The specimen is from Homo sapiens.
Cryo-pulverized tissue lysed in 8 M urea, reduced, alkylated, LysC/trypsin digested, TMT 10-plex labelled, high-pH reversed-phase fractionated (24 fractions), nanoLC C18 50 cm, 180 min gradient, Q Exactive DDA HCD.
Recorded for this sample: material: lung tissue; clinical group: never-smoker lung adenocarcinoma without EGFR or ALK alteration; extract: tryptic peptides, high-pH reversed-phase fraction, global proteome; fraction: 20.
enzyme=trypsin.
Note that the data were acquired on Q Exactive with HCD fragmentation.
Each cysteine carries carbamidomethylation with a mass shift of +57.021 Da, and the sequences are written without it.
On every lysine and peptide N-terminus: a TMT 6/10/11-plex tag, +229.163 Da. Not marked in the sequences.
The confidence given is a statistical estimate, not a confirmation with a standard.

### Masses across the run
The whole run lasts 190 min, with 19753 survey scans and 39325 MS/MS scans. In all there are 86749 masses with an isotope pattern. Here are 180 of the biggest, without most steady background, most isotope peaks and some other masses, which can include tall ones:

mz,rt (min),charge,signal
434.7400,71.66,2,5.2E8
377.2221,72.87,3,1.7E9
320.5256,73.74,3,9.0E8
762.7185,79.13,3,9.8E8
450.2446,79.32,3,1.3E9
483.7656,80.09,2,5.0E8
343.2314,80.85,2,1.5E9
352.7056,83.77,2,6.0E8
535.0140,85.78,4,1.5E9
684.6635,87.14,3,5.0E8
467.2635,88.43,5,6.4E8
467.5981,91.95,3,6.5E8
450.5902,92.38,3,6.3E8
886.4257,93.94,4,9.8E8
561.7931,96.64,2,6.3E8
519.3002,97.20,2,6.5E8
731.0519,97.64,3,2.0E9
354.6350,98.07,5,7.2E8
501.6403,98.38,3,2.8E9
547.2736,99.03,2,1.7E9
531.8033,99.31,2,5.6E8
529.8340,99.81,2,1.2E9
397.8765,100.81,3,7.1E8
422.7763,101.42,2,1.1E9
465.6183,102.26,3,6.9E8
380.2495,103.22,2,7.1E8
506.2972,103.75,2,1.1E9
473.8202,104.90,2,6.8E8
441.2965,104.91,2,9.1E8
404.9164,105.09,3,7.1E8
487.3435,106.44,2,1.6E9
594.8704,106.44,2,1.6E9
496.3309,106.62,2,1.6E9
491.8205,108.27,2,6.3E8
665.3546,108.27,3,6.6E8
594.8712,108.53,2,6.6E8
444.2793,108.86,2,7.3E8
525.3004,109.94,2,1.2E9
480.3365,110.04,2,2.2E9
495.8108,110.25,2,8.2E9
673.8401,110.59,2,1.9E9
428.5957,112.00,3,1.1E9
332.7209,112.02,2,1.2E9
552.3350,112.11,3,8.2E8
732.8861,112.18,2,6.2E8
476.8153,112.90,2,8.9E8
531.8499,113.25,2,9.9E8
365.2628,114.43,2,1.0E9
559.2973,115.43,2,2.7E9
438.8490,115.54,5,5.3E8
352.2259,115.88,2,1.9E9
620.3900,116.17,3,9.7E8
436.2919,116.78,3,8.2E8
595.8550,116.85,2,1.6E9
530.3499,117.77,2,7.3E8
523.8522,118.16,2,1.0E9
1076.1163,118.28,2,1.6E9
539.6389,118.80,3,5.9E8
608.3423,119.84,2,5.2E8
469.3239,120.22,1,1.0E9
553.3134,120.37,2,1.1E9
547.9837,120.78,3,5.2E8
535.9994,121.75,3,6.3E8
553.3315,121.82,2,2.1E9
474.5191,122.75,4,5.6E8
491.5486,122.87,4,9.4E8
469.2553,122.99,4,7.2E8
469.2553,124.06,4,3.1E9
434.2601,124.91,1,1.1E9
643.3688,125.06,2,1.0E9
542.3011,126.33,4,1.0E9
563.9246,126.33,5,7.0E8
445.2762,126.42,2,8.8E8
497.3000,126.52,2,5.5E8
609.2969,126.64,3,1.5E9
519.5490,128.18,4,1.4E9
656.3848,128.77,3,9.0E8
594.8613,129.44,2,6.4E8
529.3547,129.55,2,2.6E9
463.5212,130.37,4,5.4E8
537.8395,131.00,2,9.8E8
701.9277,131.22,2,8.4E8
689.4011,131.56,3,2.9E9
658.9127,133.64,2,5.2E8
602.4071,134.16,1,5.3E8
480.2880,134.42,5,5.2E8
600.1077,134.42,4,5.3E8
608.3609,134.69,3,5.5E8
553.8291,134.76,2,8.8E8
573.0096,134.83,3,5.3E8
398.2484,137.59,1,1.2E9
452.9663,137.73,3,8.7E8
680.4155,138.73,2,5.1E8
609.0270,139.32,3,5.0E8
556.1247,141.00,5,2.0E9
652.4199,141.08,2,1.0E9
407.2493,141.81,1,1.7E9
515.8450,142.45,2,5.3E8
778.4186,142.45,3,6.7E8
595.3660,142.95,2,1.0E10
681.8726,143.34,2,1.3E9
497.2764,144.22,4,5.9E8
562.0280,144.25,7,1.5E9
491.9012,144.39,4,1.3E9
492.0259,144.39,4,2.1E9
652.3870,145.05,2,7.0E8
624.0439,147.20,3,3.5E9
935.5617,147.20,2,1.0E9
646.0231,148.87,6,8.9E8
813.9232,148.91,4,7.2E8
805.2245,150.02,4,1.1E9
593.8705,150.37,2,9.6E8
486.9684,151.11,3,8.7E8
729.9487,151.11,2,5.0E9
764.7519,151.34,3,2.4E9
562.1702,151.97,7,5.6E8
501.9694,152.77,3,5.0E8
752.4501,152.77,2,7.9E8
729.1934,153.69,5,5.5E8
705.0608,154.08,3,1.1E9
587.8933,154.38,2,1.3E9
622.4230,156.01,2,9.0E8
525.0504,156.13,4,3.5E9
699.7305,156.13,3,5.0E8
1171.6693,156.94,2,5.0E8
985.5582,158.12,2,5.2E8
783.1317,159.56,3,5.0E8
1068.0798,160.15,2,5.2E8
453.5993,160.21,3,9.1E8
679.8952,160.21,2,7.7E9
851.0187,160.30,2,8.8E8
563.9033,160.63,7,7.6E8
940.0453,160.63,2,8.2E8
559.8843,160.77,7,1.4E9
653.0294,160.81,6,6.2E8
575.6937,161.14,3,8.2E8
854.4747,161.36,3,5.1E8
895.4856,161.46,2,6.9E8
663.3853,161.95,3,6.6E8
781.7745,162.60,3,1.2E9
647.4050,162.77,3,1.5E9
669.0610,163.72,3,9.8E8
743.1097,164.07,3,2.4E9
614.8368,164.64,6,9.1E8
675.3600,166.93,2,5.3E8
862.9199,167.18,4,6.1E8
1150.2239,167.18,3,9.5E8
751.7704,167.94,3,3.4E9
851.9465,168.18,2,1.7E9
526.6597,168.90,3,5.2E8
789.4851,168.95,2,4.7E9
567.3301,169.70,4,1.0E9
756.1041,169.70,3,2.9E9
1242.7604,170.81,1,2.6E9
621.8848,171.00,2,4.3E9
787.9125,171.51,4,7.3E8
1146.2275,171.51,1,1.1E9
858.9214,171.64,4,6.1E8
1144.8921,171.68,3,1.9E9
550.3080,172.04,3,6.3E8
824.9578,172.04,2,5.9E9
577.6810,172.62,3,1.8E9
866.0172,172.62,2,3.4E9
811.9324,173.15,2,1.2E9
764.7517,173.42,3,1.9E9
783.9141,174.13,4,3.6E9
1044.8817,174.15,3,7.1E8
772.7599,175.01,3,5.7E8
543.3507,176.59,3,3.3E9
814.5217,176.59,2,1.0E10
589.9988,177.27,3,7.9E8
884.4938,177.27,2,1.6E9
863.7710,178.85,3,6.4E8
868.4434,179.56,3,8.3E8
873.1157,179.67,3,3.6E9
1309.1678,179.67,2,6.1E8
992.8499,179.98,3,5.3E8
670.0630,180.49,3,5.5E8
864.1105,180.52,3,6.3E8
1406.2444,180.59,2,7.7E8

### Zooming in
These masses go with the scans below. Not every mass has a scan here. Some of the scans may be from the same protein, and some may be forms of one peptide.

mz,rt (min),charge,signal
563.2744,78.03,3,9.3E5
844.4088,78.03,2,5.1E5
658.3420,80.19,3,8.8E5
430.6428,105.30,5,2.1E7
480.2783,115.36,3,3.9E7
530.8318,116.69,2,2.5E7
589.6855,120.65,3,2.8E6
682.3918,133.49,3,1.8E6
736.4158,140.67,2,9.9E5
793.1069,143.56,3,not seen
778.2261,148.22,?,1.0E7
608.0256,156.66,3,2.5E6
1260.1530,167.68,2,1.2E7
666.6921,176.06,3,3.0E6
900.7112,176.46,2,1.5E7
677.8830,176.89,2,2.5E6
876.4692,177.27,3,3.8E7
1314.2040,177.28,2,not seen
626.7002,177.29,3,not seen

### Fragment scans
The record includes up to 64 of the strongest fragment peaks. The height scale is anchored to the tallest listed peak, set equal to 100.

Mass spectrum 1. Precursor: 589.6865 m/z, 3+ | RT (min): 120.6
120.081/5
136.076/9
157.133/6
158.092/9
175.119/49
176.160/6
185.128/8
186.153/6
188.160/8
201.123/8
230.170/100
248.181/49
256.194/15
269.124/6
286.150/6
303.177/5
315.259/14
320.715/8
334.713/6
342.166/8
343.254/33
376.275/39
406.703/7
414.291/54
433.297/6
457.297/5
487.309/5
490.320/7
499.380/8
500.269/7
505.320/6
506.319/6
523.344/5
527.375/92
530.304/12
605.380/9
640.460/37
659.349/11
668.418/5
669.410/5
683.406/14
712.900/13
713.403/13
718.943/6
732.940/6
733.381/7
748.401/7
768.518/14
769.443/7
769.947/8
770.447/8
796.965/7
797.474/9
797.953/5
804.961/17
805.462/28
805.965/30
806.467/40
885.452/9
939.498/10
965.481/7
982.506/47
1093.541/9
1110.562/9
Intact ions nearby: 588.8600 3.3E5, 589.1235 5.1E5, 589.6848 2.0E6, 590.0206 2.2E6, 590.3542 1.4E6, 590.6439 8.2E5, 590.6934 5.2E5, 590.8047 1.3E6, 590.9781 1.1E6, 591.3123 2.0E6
Suggested sequence: LALIQPSREQVQR
Confidence: 99%
From: Phosphoserine phosphatase (PSPH, P78330)
Identified fragments:
int AL-CO 157.133
y1-NH3 158.092
y1 175.119
int AL 185.128
tag ion 230.170
y2-NH3 286.150
y2 303.177
a1 315.259
b1 343.254
b2 414.291
a3 499.380
y8 2+ 500.269
b3 527.375
y4 530.304
b4 640.460
y5 659.349
b10 2+ 683.406
y12 2+ 712.900
y12 2+ iso1 713.403
b11 2+ 732.940
b5 768.518
b12 2+ 796.965
y7-NH3 885.452
y8-NH3 982.506
y9-NH3 1110.562

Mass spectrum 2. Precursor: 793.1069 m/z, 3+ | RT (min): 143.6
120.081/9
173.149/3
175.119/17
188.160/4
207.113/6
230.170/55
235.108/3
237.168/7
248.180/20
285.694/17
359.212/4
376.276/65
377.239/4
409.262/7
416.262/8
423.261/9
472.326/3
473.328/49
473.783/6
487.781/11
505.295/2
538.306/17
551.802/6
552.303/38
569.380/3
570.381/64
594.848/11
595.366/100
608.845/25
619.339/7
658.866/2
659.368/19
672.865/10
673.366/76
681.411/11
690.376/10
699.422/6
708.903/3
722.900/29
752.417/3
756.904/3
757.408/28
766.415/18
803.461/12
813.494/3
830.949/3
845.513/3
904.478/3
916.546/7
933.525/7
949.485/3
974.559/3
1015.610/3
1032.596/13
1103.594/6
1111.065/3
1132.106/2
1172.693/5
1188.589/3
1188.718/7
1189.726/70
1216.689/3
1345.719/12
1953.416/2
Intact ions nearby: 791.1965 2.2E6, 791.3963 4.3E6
Suggested sequence: EKEEELEVSFEPPK
Confidence: 99%
From: 2'-5'-oligoadenylate synthase 2 (OAS2, P29728)
Identified fragments:
imm(F) 120.081
int SF-CO 207.113
tag ion 230.170
int SF 235.108
y2 2+ 237.168
y3 2+ 285.694
b1 359.212
y1 376.276
b3 2+ 423.261
y2 473.328
b4 2+ 487.781
b5 2+ 552.303
y3 570.381
b6 2+ 608.845
b7 2+ 673.366
y4-H2O 681.411
y4 699.422
b8 2+ 722.900
b9-H2O 2+ 757.408
b9 2+ 766.415
b10-H2O 2+ 830.949
b3 845.513
b11 2+ 904.478
y6 933.525
b4 974.559
y7 1032.596
b5 1103.594
b6 1216.689
b7 1345.719

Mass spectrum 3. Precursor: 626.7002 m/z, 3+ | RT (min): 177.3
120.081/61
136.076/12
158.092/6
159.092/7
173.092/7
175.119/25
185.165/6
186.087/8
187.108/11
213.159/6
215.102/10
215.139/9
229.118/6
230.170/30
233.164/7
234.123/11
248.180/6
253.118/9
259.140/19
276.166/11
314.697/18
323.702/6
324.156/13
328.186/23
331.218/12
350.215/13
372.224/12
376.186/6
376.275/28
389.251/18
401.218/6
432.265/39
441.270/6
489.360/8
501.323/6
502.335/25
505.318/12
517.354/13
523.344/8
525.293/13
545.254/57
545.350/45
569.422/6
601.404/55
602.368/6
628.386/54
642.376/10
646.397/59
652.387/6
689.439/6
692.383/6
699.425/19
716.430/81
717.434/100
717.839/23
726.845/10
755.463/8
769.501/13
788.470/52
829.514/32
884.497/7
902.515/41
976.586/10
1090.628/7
Suggested sequence: TTITAANFIDVIITR
Confidence: 99%
From: Nuclear receptor corepressor 1 (NCOR1, O75376)
Identified fragments:
imm(F) 120.081
y1-NH3 158.092
int TA 173.092
y1 175.119
int VI-CO 185.165
int AN 186.087
int DV-CO 187.108
int VI 213.159
int DV 215.102
int TI 215.139
int ID 229.118
tag ion 230.170
y2-NH3 259.140
y2 276.166
int IDV 328.186
b1 331.218
y3-NH3 372.224
int FID 376.186
y3 389.251
b2 432.265
int IDVI 441.270
y4 502.335
a3 517.354
b3 545.350
y5 601.404
b4-H2O 628.386
b4 646.397
a5 689.439
b5-H2O 699.425
y6 716.430
b5 717.434
b6 788.470
y7 829.514
b7-H2O 884.497
b7 902.515
y8 976.586
y9 1090.628

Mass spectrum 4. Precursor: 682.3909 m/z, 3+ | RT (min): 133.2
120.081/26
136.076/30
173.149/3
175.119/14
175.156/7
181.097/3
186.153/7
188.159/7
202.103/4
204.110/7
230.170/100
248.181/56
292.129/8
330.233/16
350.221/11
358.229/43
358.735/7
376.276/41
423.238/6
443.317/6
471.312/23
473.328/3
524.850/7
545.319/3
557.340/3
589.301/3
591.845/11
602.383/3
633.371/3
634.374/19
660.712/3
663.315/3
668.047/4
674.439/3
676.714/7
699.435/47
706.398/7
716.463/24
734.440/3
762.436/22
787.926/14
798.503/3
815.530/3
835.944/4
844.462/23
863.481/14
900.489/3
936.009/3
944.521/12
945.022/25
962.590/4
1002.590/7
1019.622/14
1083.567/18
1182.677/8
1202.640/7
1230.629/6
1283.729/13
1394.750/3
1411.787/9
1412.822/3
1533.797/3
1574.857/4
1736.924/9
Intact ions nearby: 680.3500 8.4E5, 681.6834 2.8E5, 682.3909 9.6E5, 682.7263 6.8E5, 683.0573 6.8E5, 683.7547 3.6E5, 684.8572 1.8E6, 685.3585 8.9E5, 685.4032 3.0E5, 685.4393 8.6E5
Suggested sequence: QIYQTYGFVPSRK
Confidence: 99%
From: Heat shock 70 kDa protein 13 (HSPA13, P48723)
Identified fragments:
imm(F) 120.081
imm(Y) 136.076
tag ion 230.170
int YQ 292.129
a1 330.233
y4-NH3 2+ 350.221
b1 358.229
y4 2+ 358.735
y1 376.276
a2 443.317
b2 471.312
y8 2+ 591.845
y3-NH3 602.383
y9-H2O 2+ 633.371
b3 634.374
precursor-NH3 3+ 676.714
y4-NH3 699.435
y10 2+ 706.398
y4 716.463
a4 734.440
b4 762.436
y11 2+ 787.926
y5-NH3 798.503
y5 815.530
y12 2+ 844.462
b5 863.481
y6 962.590
y7-NH3 1002.590
y7 1019.622
b7 1083.567
y8 1182.677
a8 1202.640
b8 1230.629
y9 1283.729
y10-NH3 1394.750
y10 1411.787
y11 1574.857

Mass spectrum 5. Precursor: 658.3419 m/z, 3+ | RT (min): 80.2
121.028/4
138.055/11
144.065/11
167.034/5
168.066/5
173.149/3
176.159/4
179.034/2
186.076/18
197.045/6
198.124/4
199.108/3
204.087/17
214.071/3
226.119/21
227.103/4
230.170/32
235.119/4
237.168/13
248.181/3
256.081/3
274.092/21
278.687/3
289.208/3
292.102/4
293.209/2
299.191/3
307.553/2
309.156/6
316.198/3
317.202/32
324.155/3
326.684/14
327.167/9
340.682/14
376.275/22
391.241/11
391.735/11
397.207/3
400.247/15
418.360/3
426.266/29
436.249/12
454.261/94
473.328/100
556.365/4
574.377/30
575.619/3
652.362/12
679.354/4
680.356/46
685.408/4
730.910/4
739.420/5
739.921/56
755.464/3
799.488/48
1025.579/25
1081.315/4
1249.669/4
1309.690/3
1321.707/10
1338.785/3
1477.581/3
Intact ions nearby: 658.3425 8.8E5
Suggested sequence: SHPEPQTPK plus O-linked sugar of composition HexNAc1NeuAc1 (+494.175 Da), site not determined
Confidence: 90%
From: Trans-Golgi network integral membrane protein 2 (TGOLN2, O43493)
Identified fragments:
oxonium HexNAc fragment 138.055
oxonium HexNAc fragment 144.065
oxonium HexNAc-2H2O 168.066
oxonium HexNAc-H2O 186.076
int PQ-CO 198.124
int TP 199.108
oxonium HexNAc 204.087
int PQ 226.119
int PE 227.103
tag ion 230.170
int HP 235.119
y2 2+ 237.168
oxonium NeuAc-H2O 274.092
y3-H2O 2+ 278.687
a1 289.208
oxonium NeuAc 292.102
int PQT-H2O 309.156
b1 317.202
int PEP 324.155
int PQT 327.167
b4 2+ 340.682
y1 376.275
y5-H2O 2+ 391.241
y5-NH3 2+ 391.735
y5 2+ 400.247
a2 426.266
b2-H2O 436.249
b2 454.261
y2 473.328
y3-H2O 556.365
y3 574.377
a4 652.362
b4 680.356
y4-NH3 685.408
Y0 2+ 739.921
y5 799.488
y7 1025.579

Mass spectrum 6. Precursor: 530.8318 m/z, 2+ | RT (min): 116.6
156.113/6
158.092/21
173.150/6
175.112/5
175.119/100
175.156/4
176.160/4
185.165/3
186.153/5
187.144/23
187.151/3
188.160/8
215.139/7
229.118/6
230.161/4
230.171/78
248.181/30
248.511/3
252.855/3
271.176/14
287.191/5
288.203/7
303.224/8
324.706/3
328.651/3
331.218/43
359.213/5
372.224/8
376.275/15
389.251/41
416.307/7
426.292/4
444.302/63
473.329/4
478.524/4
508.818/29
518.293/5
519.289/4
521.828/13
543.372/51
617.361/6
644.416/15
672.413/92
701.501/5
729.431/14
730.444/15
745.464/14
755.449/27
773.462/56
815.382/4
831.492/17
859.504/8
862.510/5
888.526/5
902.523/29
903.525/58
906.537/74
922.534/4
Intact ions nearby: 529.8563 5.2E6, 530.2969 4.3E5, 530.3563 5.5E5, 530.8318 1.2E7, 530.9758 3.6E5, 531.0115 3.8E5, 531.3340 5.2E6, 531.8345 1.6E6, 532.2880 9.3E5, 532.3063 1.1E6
Suggested sequence: TIVETIR
Confidence: 50%
Other possibilities: TLVETIR (confidence 50%)
I/L variants: identical fragment masses.
From: DENN domain-containing protein 4C (DENND4C, Q5VZ89) (or a close relative)
Identified fragments for the leading candidate:
y1-NH3 158.092
y1 175.119
int TI-CO 187.144
int TI 215.139
int VE 229.118
tag ion 230.171
y2-NH3 271.176
y2 288.203
a1 303.224
b1 331.218
y3-NH3 372.224
y3 389.251
a2 416.307
b2-H2O 426.292
b2 444.302
y4 518.293
precursor-H2O 2+ 521.828
b3 543.372
y5 617.361
a4 644.416
b4 672.413
y6 730.444
a5 745.464
b5-H2O 755.449
b5 773.462

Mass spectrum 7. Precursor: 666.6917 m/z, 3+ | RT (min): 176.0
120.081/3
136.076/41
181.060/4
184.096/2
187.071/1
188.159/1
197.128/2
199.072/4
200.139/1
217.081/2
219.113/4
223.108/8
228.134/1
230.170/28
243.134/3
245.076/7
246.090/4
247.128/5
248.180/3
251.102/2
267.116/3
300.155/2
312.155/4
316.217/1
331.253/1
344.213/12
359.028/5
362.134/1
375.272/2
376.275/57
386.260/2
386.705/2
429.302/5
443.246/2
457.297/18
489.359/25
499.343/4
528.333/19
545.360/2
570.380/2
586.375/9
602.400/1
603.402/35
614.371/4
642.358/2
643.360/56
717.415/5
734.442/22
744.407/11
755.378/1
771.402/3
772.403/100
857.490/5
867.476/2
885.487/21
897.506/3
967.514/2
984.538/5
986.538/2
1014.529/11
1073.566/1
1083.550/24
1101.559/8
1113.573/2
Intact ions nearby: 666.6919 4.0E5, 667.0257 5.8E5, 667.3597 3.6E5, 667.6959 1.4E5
Suggested sequence: NLADEIESYMNLK
Confidence: 99%
From: DENN domain-containing protein 4C (DENND4C, Q5VZ89)
Identified fragments:
imm(Y) 136.076
int AD 187.071
int ES-H2O 199.072
int NL-CO 200.139
int ES 217.081
int SY-CO 223.108
int NL 228.134
tag ion 230.170
int EI 243.134
int DE 245.076
int MN 246.090
int SY 251.102
int LAD 300.155
a1 316.217
b1 344.213
y1 376.275
a2 429.302
b2 457.297
y2 489.359
b3 528.333
y3-NH3 586.375
y3 603.402
b4 643.360
y4-NH3 717.415
y4 734.442
a5 744.407
b5-NH3 755.378
b5 772.403
a6 857.490
b6-H2O 867.476
b6 885.487
y5 897.506
y6-NH3 967.514
y6 984.538
a7 986.538
b7 1014.529
a8 1073.566
b8-H2O 1083.550
b8 1101.559
y7 1113.573

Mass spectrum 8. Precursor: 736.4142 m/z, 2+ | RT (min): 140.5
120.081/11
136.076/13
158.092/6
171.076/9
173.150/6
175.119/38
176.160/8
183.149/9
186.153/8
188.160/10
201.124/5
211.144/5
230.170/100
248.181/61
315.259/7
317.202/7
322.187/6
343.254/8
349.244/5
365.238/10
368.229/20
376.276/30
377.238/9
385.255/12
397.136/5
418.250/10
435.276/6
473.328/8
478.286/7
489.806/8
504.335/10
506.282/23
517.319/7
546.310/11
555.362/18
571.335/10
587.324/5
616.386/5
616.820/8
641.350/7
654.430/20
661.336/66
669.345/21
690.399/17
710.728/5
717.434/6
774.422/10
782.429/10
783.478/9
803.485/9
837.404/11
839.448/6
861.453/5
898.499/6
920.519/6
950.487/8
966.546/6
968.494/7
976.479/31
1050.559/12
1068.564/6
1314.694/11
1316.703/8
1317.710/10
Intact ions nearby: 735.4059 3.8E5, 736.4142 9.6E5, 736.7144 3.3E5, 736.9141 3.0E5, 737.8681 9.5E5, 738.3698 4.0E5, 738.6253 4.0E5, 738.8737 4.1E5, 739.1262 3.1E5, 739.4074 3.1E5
Suggested sequence: FEYIGEQK
Confidence: 99%
From: SH3 domain-containing protein 19 (SH3D19, Q5HYK7)
Identified fragments:
imm(F) 120.081
imm(Y) 136.076
tag ion 230.170
a1 349.244
y1 376.276
b1 377.238
a2 478.286
y2 504.335
b2 506.282
a3 641.350
b3 669.345
y4 690.399
b4 782.429
y5 803.485
b5 839.448
b6-H2O 950.487
y6 966.546
b6 968.494

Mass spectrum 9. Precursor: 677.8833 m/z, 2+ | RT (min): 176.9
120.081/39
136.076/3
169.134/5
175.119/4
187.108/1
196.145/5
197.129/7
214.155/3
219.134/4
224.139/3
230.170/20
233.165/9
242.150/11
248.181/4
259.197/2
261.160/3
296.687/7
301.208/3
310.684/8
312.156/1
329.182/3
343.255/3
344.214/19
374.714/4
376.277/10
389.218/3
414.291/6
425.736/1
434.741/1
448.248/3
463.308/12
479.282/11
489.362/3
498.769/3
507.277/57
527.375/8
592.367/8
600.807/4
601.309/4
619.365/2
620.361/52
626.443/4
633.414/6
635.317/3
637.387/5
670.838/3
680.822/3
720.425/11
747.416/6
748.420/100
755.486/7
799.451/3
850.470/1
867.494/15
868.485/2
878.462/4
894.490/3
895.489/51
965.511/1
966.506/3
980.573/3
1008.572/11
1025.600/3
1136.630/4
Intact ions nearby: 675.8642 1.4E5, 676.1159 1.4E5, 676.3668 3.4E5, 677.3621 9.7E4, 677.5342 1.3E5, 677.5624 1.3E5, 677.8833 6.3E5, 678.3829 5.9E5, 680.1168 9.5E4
Suggested sequence: NYIQFLQIS
Confidence: 99%
From: SH3 domain-containing protein 19 (SH3D19, Q5HYK7)
Identified fragments:
imm(F) 120.081
imm(Y) 136.076
int IQ-CO 214.155
y2 219.134
tag ion 230.170
int FL-CO 233.165
int IQ 242.150
int FL 261.160
y3-H2O 329.182
b1 344.214
int IQF 389.218
a2 479.282
b2 507.277
a3 592.367
b3 620.361
a4 720.425
b4 748.420
a5 867.494
b5-NH3 878.462
b5 895.489
a6 980.573
b6 1008.572
b7 1136.630

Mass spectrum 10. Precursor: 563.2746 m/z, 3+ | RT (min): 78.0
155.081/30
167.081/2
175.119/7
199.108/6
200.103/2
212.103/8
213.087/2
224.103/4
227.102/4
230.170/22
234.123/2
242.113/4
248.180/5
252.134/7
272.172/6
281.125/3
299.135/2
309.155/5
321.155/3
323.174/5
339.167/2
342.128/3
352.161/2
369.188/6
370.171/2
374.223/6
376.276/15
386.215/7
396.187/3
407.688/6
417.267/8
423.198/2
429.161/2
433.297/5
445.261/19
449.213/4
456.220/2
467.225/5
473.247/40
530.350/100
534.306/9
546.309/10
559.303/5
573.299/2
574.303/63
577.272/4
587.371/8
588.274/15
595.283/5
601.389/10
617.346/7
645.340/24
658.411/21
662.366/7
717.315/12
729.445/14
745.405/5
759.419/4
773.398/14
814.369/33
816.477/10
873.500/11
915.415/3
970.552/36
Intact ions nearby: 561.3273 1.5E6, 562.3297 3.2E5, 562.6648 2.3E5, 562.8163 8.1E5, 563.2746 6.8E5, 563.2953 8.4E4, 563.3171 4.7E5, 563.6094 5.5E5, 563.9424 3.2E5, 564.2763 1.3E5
Suggested sequence: SGAEAQTPEDSPNR
Confidence: 99%
From: Trans-Golgi network integral membrane protein 2 (TGOLN2, O43493)
Identified fragments:
y1 175.119
tag ion 230.170
int SPN-H2O 281.125
int SPN 299.135
int PED 342.128
y3-NH3 369.188
b2 374.223
y3 386.215
y7 2+ 407.688
a3 417.267
int PEDS 429.161
b3 445.261
y4-NH3 456.220
y4 473.247
a4 546.309
b4 574.303
y5 588.274
a5 617.346
b5 645.340
y6 717.315
a6 745.405
b6 773.398
y7 814.369
y8 915.415

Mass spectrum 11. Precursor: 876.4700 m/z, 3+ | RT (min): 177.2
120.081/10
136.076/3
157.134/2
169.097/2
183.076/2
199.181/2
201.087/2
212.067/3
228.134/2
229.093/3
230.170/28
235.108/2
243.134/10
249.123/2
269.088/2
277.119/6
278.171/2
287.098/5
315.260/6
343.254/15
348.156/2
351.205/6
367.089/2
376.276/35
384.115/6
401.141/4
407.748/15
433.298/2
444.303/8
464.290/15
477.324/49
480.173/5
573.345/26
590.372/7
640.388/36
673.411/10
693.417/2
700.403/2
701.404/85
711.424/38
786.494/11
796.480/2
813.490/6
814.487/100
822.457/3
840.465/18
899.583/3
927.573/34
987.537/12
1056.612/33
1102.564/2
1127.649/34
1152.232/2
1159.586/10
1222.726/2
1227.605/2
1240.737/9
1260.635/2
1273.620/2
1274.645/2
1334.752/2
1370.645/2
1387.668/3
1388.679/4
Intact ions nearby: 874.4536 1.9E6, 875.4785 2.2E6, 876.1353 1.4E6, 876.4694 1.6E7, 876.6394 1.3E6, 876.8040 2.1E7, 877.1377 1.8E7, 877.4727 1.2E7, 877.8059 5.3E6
Suggested sequence: ITEQLIEAINNGDFEAYTK
Confidence: 99%
From: Calcium/calmodulin-dependent protein kinase type II subunit gamma (CAMK2G, Q13555)
Identified fragments:
imm(F) 120.081
imm(Y) 136.076
int EA-H2O 183.076
int EA 201.087
int IN 228.134
int NN 229.093
tag ion 230.170
int AY 235.108
int IE 243.134
int FE-CO 249.123
int FE 277.119
int NGD 287.098
a1 315.260
b1 343.254
int FEA 348.156
y1 376.276
int NNGD 401.141
b2 444.303
y2 477.324
b3 573.345
y3 640.388
a4 673.411
y4-H2O 693.417
b4 701.404
y4 711.424
a5 786.494
b5-H2O 796.480
b5 814.487
y5-H2O 822.457
y5 840.465
a6 899.583
b6 927.573
y6 987.537
b7 1056.612
y7 1102.564
b8 1127.649
y8 1159.586
b9-H2O 1222.726
b9 1240.737
y9 1273.620
y10-NH3 1370.645
y10 1387.668
y10 iso1 1388.679

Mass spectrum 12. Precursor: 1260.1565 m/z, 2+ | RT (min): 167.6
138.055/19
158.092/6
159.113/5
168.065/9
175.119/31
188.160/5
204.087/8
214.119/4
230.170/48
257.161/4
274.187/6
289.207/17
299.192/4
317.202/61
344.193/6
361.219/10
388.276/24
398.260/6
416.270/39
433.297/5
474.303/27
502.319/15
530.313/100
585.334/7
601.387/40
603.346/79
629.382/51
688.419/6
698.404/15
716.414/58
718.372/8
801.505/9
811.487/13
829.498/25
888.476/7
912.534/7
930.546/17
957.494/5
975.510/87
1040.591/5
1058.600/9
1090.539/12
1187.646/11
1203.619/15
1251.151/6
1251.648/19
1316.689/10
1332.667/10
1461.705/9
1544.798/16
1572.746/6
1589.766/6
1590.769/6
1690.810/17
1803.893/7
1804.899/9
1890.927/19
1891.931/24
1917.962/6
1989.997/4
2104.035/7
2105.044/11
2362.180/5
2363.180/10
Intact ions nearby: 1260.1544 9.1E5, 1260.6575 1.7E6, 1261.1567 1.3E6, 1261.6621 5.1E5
Suggested sequence: SVNVSLTQEELDSGLDELSVR
Confidence: 99%
From: PALM2-AKAP2 fusion protein (PALM2AKAP2, Q9Y2D5)
Identified fragments:
y1-NH3 158.092
y1 175.119
int VN 214.119
tag ion 230.170
y2-NH3 257.161
y2 274.187
a1 289.207
b1 317.202
y3-NH3 344.193
y3 361.219
a2 388.276
b2-H2O 398.260
b2 416.270
y4 474.303
a3 502.319
b3 530.313
y5-H2O 585.334
a4 601.387
y5 603.346
b4 629.382
a5 688.419
b5-H2O 698.404
b5 716.414
y6 718.372
a6 801.505
b6-H2O 811.487
b6 829.498
y8 888.476
b7-H2O 912.534
b7 930.546
y9-H2O 957.494
y9 975.510
b8-H2O 1040.591
b8 1058.600
y10 1090.539
b9 1187.646
y11 1203.619
precursor-H2O 2+ 1251.151
precursor-NH3 2+ 1251.648
b10 1316.689
y12 1332.667
y13 1461.705
b12 1544.798
y14-NH3 1572.746
y14 1589.766
y14 iso1 1590.769
y15 1690.810
y16 1803.893
y16 iso1 1804.899
y17 1890.927
y17 iso1 1891.931
y18 1989.997
y19 2104.035
y19 iso1 2105.044

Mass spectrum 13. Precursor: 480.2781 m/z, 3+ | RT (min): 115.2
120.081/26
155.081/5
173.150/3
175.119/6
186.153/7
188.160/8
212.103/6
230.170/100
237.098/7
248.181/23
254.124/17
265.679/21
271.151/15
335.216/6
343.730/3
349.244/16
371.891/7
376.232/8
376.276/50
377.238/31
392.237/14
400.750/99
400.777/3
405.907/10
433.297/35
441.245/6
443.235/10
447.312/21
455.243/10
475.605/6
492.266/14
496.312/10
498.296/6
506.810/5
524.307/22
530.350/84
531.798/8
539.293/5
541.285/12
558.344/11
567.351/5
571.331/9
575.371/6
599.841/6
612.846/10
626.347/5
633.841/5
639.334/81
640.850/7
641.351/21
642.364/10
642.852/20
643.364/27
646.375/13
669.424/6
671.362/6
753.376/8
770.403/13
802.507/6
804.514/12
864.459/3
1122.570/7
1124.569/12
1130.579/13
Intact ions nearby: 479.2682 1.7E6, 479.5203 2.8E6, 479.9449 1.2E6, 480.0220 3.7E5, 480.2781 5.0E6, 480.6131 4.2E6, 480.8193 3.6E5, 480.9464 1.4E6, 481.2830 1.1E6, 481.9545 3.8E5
Suggested sequence: FFDNRPGK
Confidence: 99%
From: 2'-5'-oligoadenylate synthase 2 (OAS2, P29728)
Identified fragments:
imm(F) 120.081
int PG 155.081
tag ion 230.170
y3 2+ 265.679
int NR 271.151
y4-NH3 2+ 335.216
y4 2+ 343.730
a1 349.244
y1 376.276
b1 377.238
y5-NH3 2+ 392.237
y5 2+ 400.750
y2 433.297
b5 2+ 455.243
a2 496.312
b2 524.307
y3 530.350
y7 2+ 531.798
b3 639.334
y4-NH3 669.424
b4 753.376

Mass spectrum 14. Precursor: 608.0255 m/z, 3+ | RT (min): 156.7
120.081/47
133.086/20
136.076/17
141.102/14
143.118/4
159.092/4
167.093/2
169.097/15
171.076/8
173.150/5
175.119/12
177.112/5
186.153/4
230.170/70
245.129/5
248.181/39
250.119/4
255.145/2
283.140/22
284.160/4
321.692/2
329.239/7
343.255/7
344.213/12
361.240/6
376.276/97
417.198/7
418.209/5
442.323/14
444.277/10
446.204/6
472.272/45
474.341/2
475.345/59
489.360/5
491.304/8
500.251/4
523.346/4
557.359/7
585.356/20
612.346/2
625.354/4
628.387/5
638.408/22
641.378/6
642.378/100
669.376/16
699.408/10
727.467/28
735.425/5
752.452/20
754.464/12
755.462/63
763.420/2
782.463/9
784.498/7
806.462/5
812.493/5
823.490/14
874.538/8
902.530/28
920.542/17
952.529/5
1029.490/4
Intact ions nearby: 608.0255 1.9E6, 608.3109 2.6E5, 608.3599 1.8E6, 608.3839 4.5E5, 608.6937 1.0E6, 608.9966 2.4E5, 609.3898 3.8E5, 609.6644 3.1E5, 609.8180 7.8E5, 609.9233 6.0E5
Suggested sequence: NQIGIFPANYVK
Confidence: 99%
From: SH3 domain-containing protein 19 (SH3D19, Q5HYK7)
Identified fragments:
imm(F) 120.081
imm(Y) 136.076
int PA-CO 141.102
int PA 169.097
tag ion 230.170
int FP 245.129
int PAN 283.140
b1 344.213
y1 376.276
a2 444.277
int PANY 446.204
b2 472.272
y2 475.345
a3 557.359
b3 585.356
b4-NH3 625.354
y3 638.408
b4 642.378
a5 727.467
y4-NH3 735.425
y4 752.452
b5 755.462
y5-NH3 806.462
y5 823.490
a6 874.538
b6 902.530
y6 920.542

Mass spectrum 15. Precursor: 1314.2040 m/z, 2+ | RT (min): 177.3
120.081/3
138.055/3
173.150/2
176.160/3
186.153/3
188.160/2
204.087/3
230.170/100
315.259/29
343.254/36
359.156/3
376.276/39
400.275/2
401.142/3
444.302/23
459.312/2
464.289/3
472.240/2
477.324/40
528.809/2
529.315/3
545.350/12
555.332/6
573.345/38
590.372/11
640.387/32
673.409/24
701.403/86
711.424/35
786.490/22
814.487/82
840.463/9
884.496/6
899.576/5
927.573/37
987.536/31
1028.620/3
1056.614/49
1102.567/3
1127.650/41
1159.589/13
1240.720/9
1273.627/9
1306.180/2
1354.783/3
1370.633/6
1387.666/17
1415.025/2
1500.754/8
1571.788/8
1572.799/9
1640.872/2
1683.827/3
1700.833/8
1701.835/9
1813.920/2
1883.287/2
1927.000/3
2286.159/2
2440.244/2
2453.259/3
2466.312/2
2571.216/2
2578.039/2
The same neutral mass as scan 11, in a different charge state and at about the same time. Recurring here: that scan's y3, y4, y5, y6, y7, y8, y9 and y10.
Suggested sequence: ITEQLIEAINNGDFEAYTK
Confidence: 99%
From: Calcium/calmodulin-dependent protein kinase type II subunit gamma (CAMK2G, Q13555)
Identified fragments:
imm(F) 120.081
tag ion 230.170
a1 315.259
b1 343.254
int TEQ 359.156
y1 376.276
int NNGD 401.142
b2 444.302
y2-H2O 459.312
int TEQL 472.240
y2 477.324
a3 545.350
b3-H2O 555.332
b3 573.345
y3 640.387
a4 673.409
b4 701.403
y4 711.424
a5 786.490
b5 814.487
y5 840.463
a6 899.576
b6 927.573
y6 987.536
a7 1028.620
b7 1056.614
y7 1102.567
b8 1127.650
y8 1159.589
y9 1273.627
b10 1354.783
y10-NH3 1370.633
y10 1387.666
y11 1500.754
y12 1571.788
y12 iso1 1572.799
b13 1640.872
y13 1700.833
y13 iso1 1701.835
y14 1813.920
y15 1927.000

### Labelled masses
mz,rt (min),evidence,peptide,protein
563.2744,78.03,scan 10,SGAEAQTPEDSPNR,TGOLN2
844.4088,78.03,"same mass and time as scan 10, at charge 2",SGAEAQTPEDSPNR,TGOLN2
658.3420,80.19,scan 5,"SHPEPQTPK plus O-linked sugar of composition HexNAc1NeuAc1 (+494.175 Da), site not determined",TGOLN2
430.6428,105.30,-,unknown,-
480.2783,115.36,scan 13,FFDNRPGK,OAS2
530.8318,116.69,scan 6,TIVETIR (I or L uncertain),DENND4C (or a close relative)
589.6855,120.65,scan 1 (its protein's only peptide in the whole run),LALIQPSREQVQR,PSPH (rests on one peptide)
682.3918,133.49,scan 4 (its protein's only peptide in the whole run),QIYQTYGFVPSRK,HSPA13 (rests on one peptide)
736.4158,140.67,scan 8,FEYIGEQK,SH3D19
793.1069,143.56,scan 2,EKEEELEVSFEPPK,OAS2
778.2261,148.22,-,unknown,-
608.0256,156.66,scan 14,NQIGIFPANYVK,SH3D19
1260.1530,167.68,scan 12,SVNVSLTQEELDSGLDELSVR,PALM2AKAP2
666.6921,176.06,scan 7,NLADEIESYMNLK,DENND4C
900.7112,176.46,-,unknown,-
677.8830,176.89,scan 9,NYIQFLQIS,SH3D19
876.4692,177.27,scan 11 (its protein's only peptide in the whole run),ITEQLIEAINNGDFEAYTK,CAMK2G (rests on one peptide)
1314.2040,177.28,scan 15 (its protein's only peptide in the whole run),ITEQLIEAINNGDFEAYTK,CAMK2G (rests on one peptide)
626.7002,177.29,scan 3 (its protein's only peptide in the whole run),TTITAANFIDVIITR,NCOR1 (rests on one peptide)

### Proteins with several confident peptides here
- Scans 2 and 13: 2 peptides of 2'-5'-oligoadenylate synthase 2 (OAS2, P29728). These scans cover residues 188-195 and 445-458 of its 719 residues.
- Scans 5 and 10: 2 peptides of Trans-Golgi network integral membrane protein 2 (TGOLN2, O43493). These scans cover residues 56-64 and 140-153 of its 437 residues.
- Scans 6 and 7: 2 peptides of DENN domain-containing protein 4C (DENND4C, Q5VZ89). These scans cover residues 1231-1243 and 1810-1816 of its 1909 residues. 1 of the peptides could also come from a close relative.
- Scans 8, 9 and 14: 3 peptides of SH3 domain-containing protein 19 (SH3D19, Q5HYK7). These scans cover residues 539-550, 580-587 and 782-790 of its 790 residues.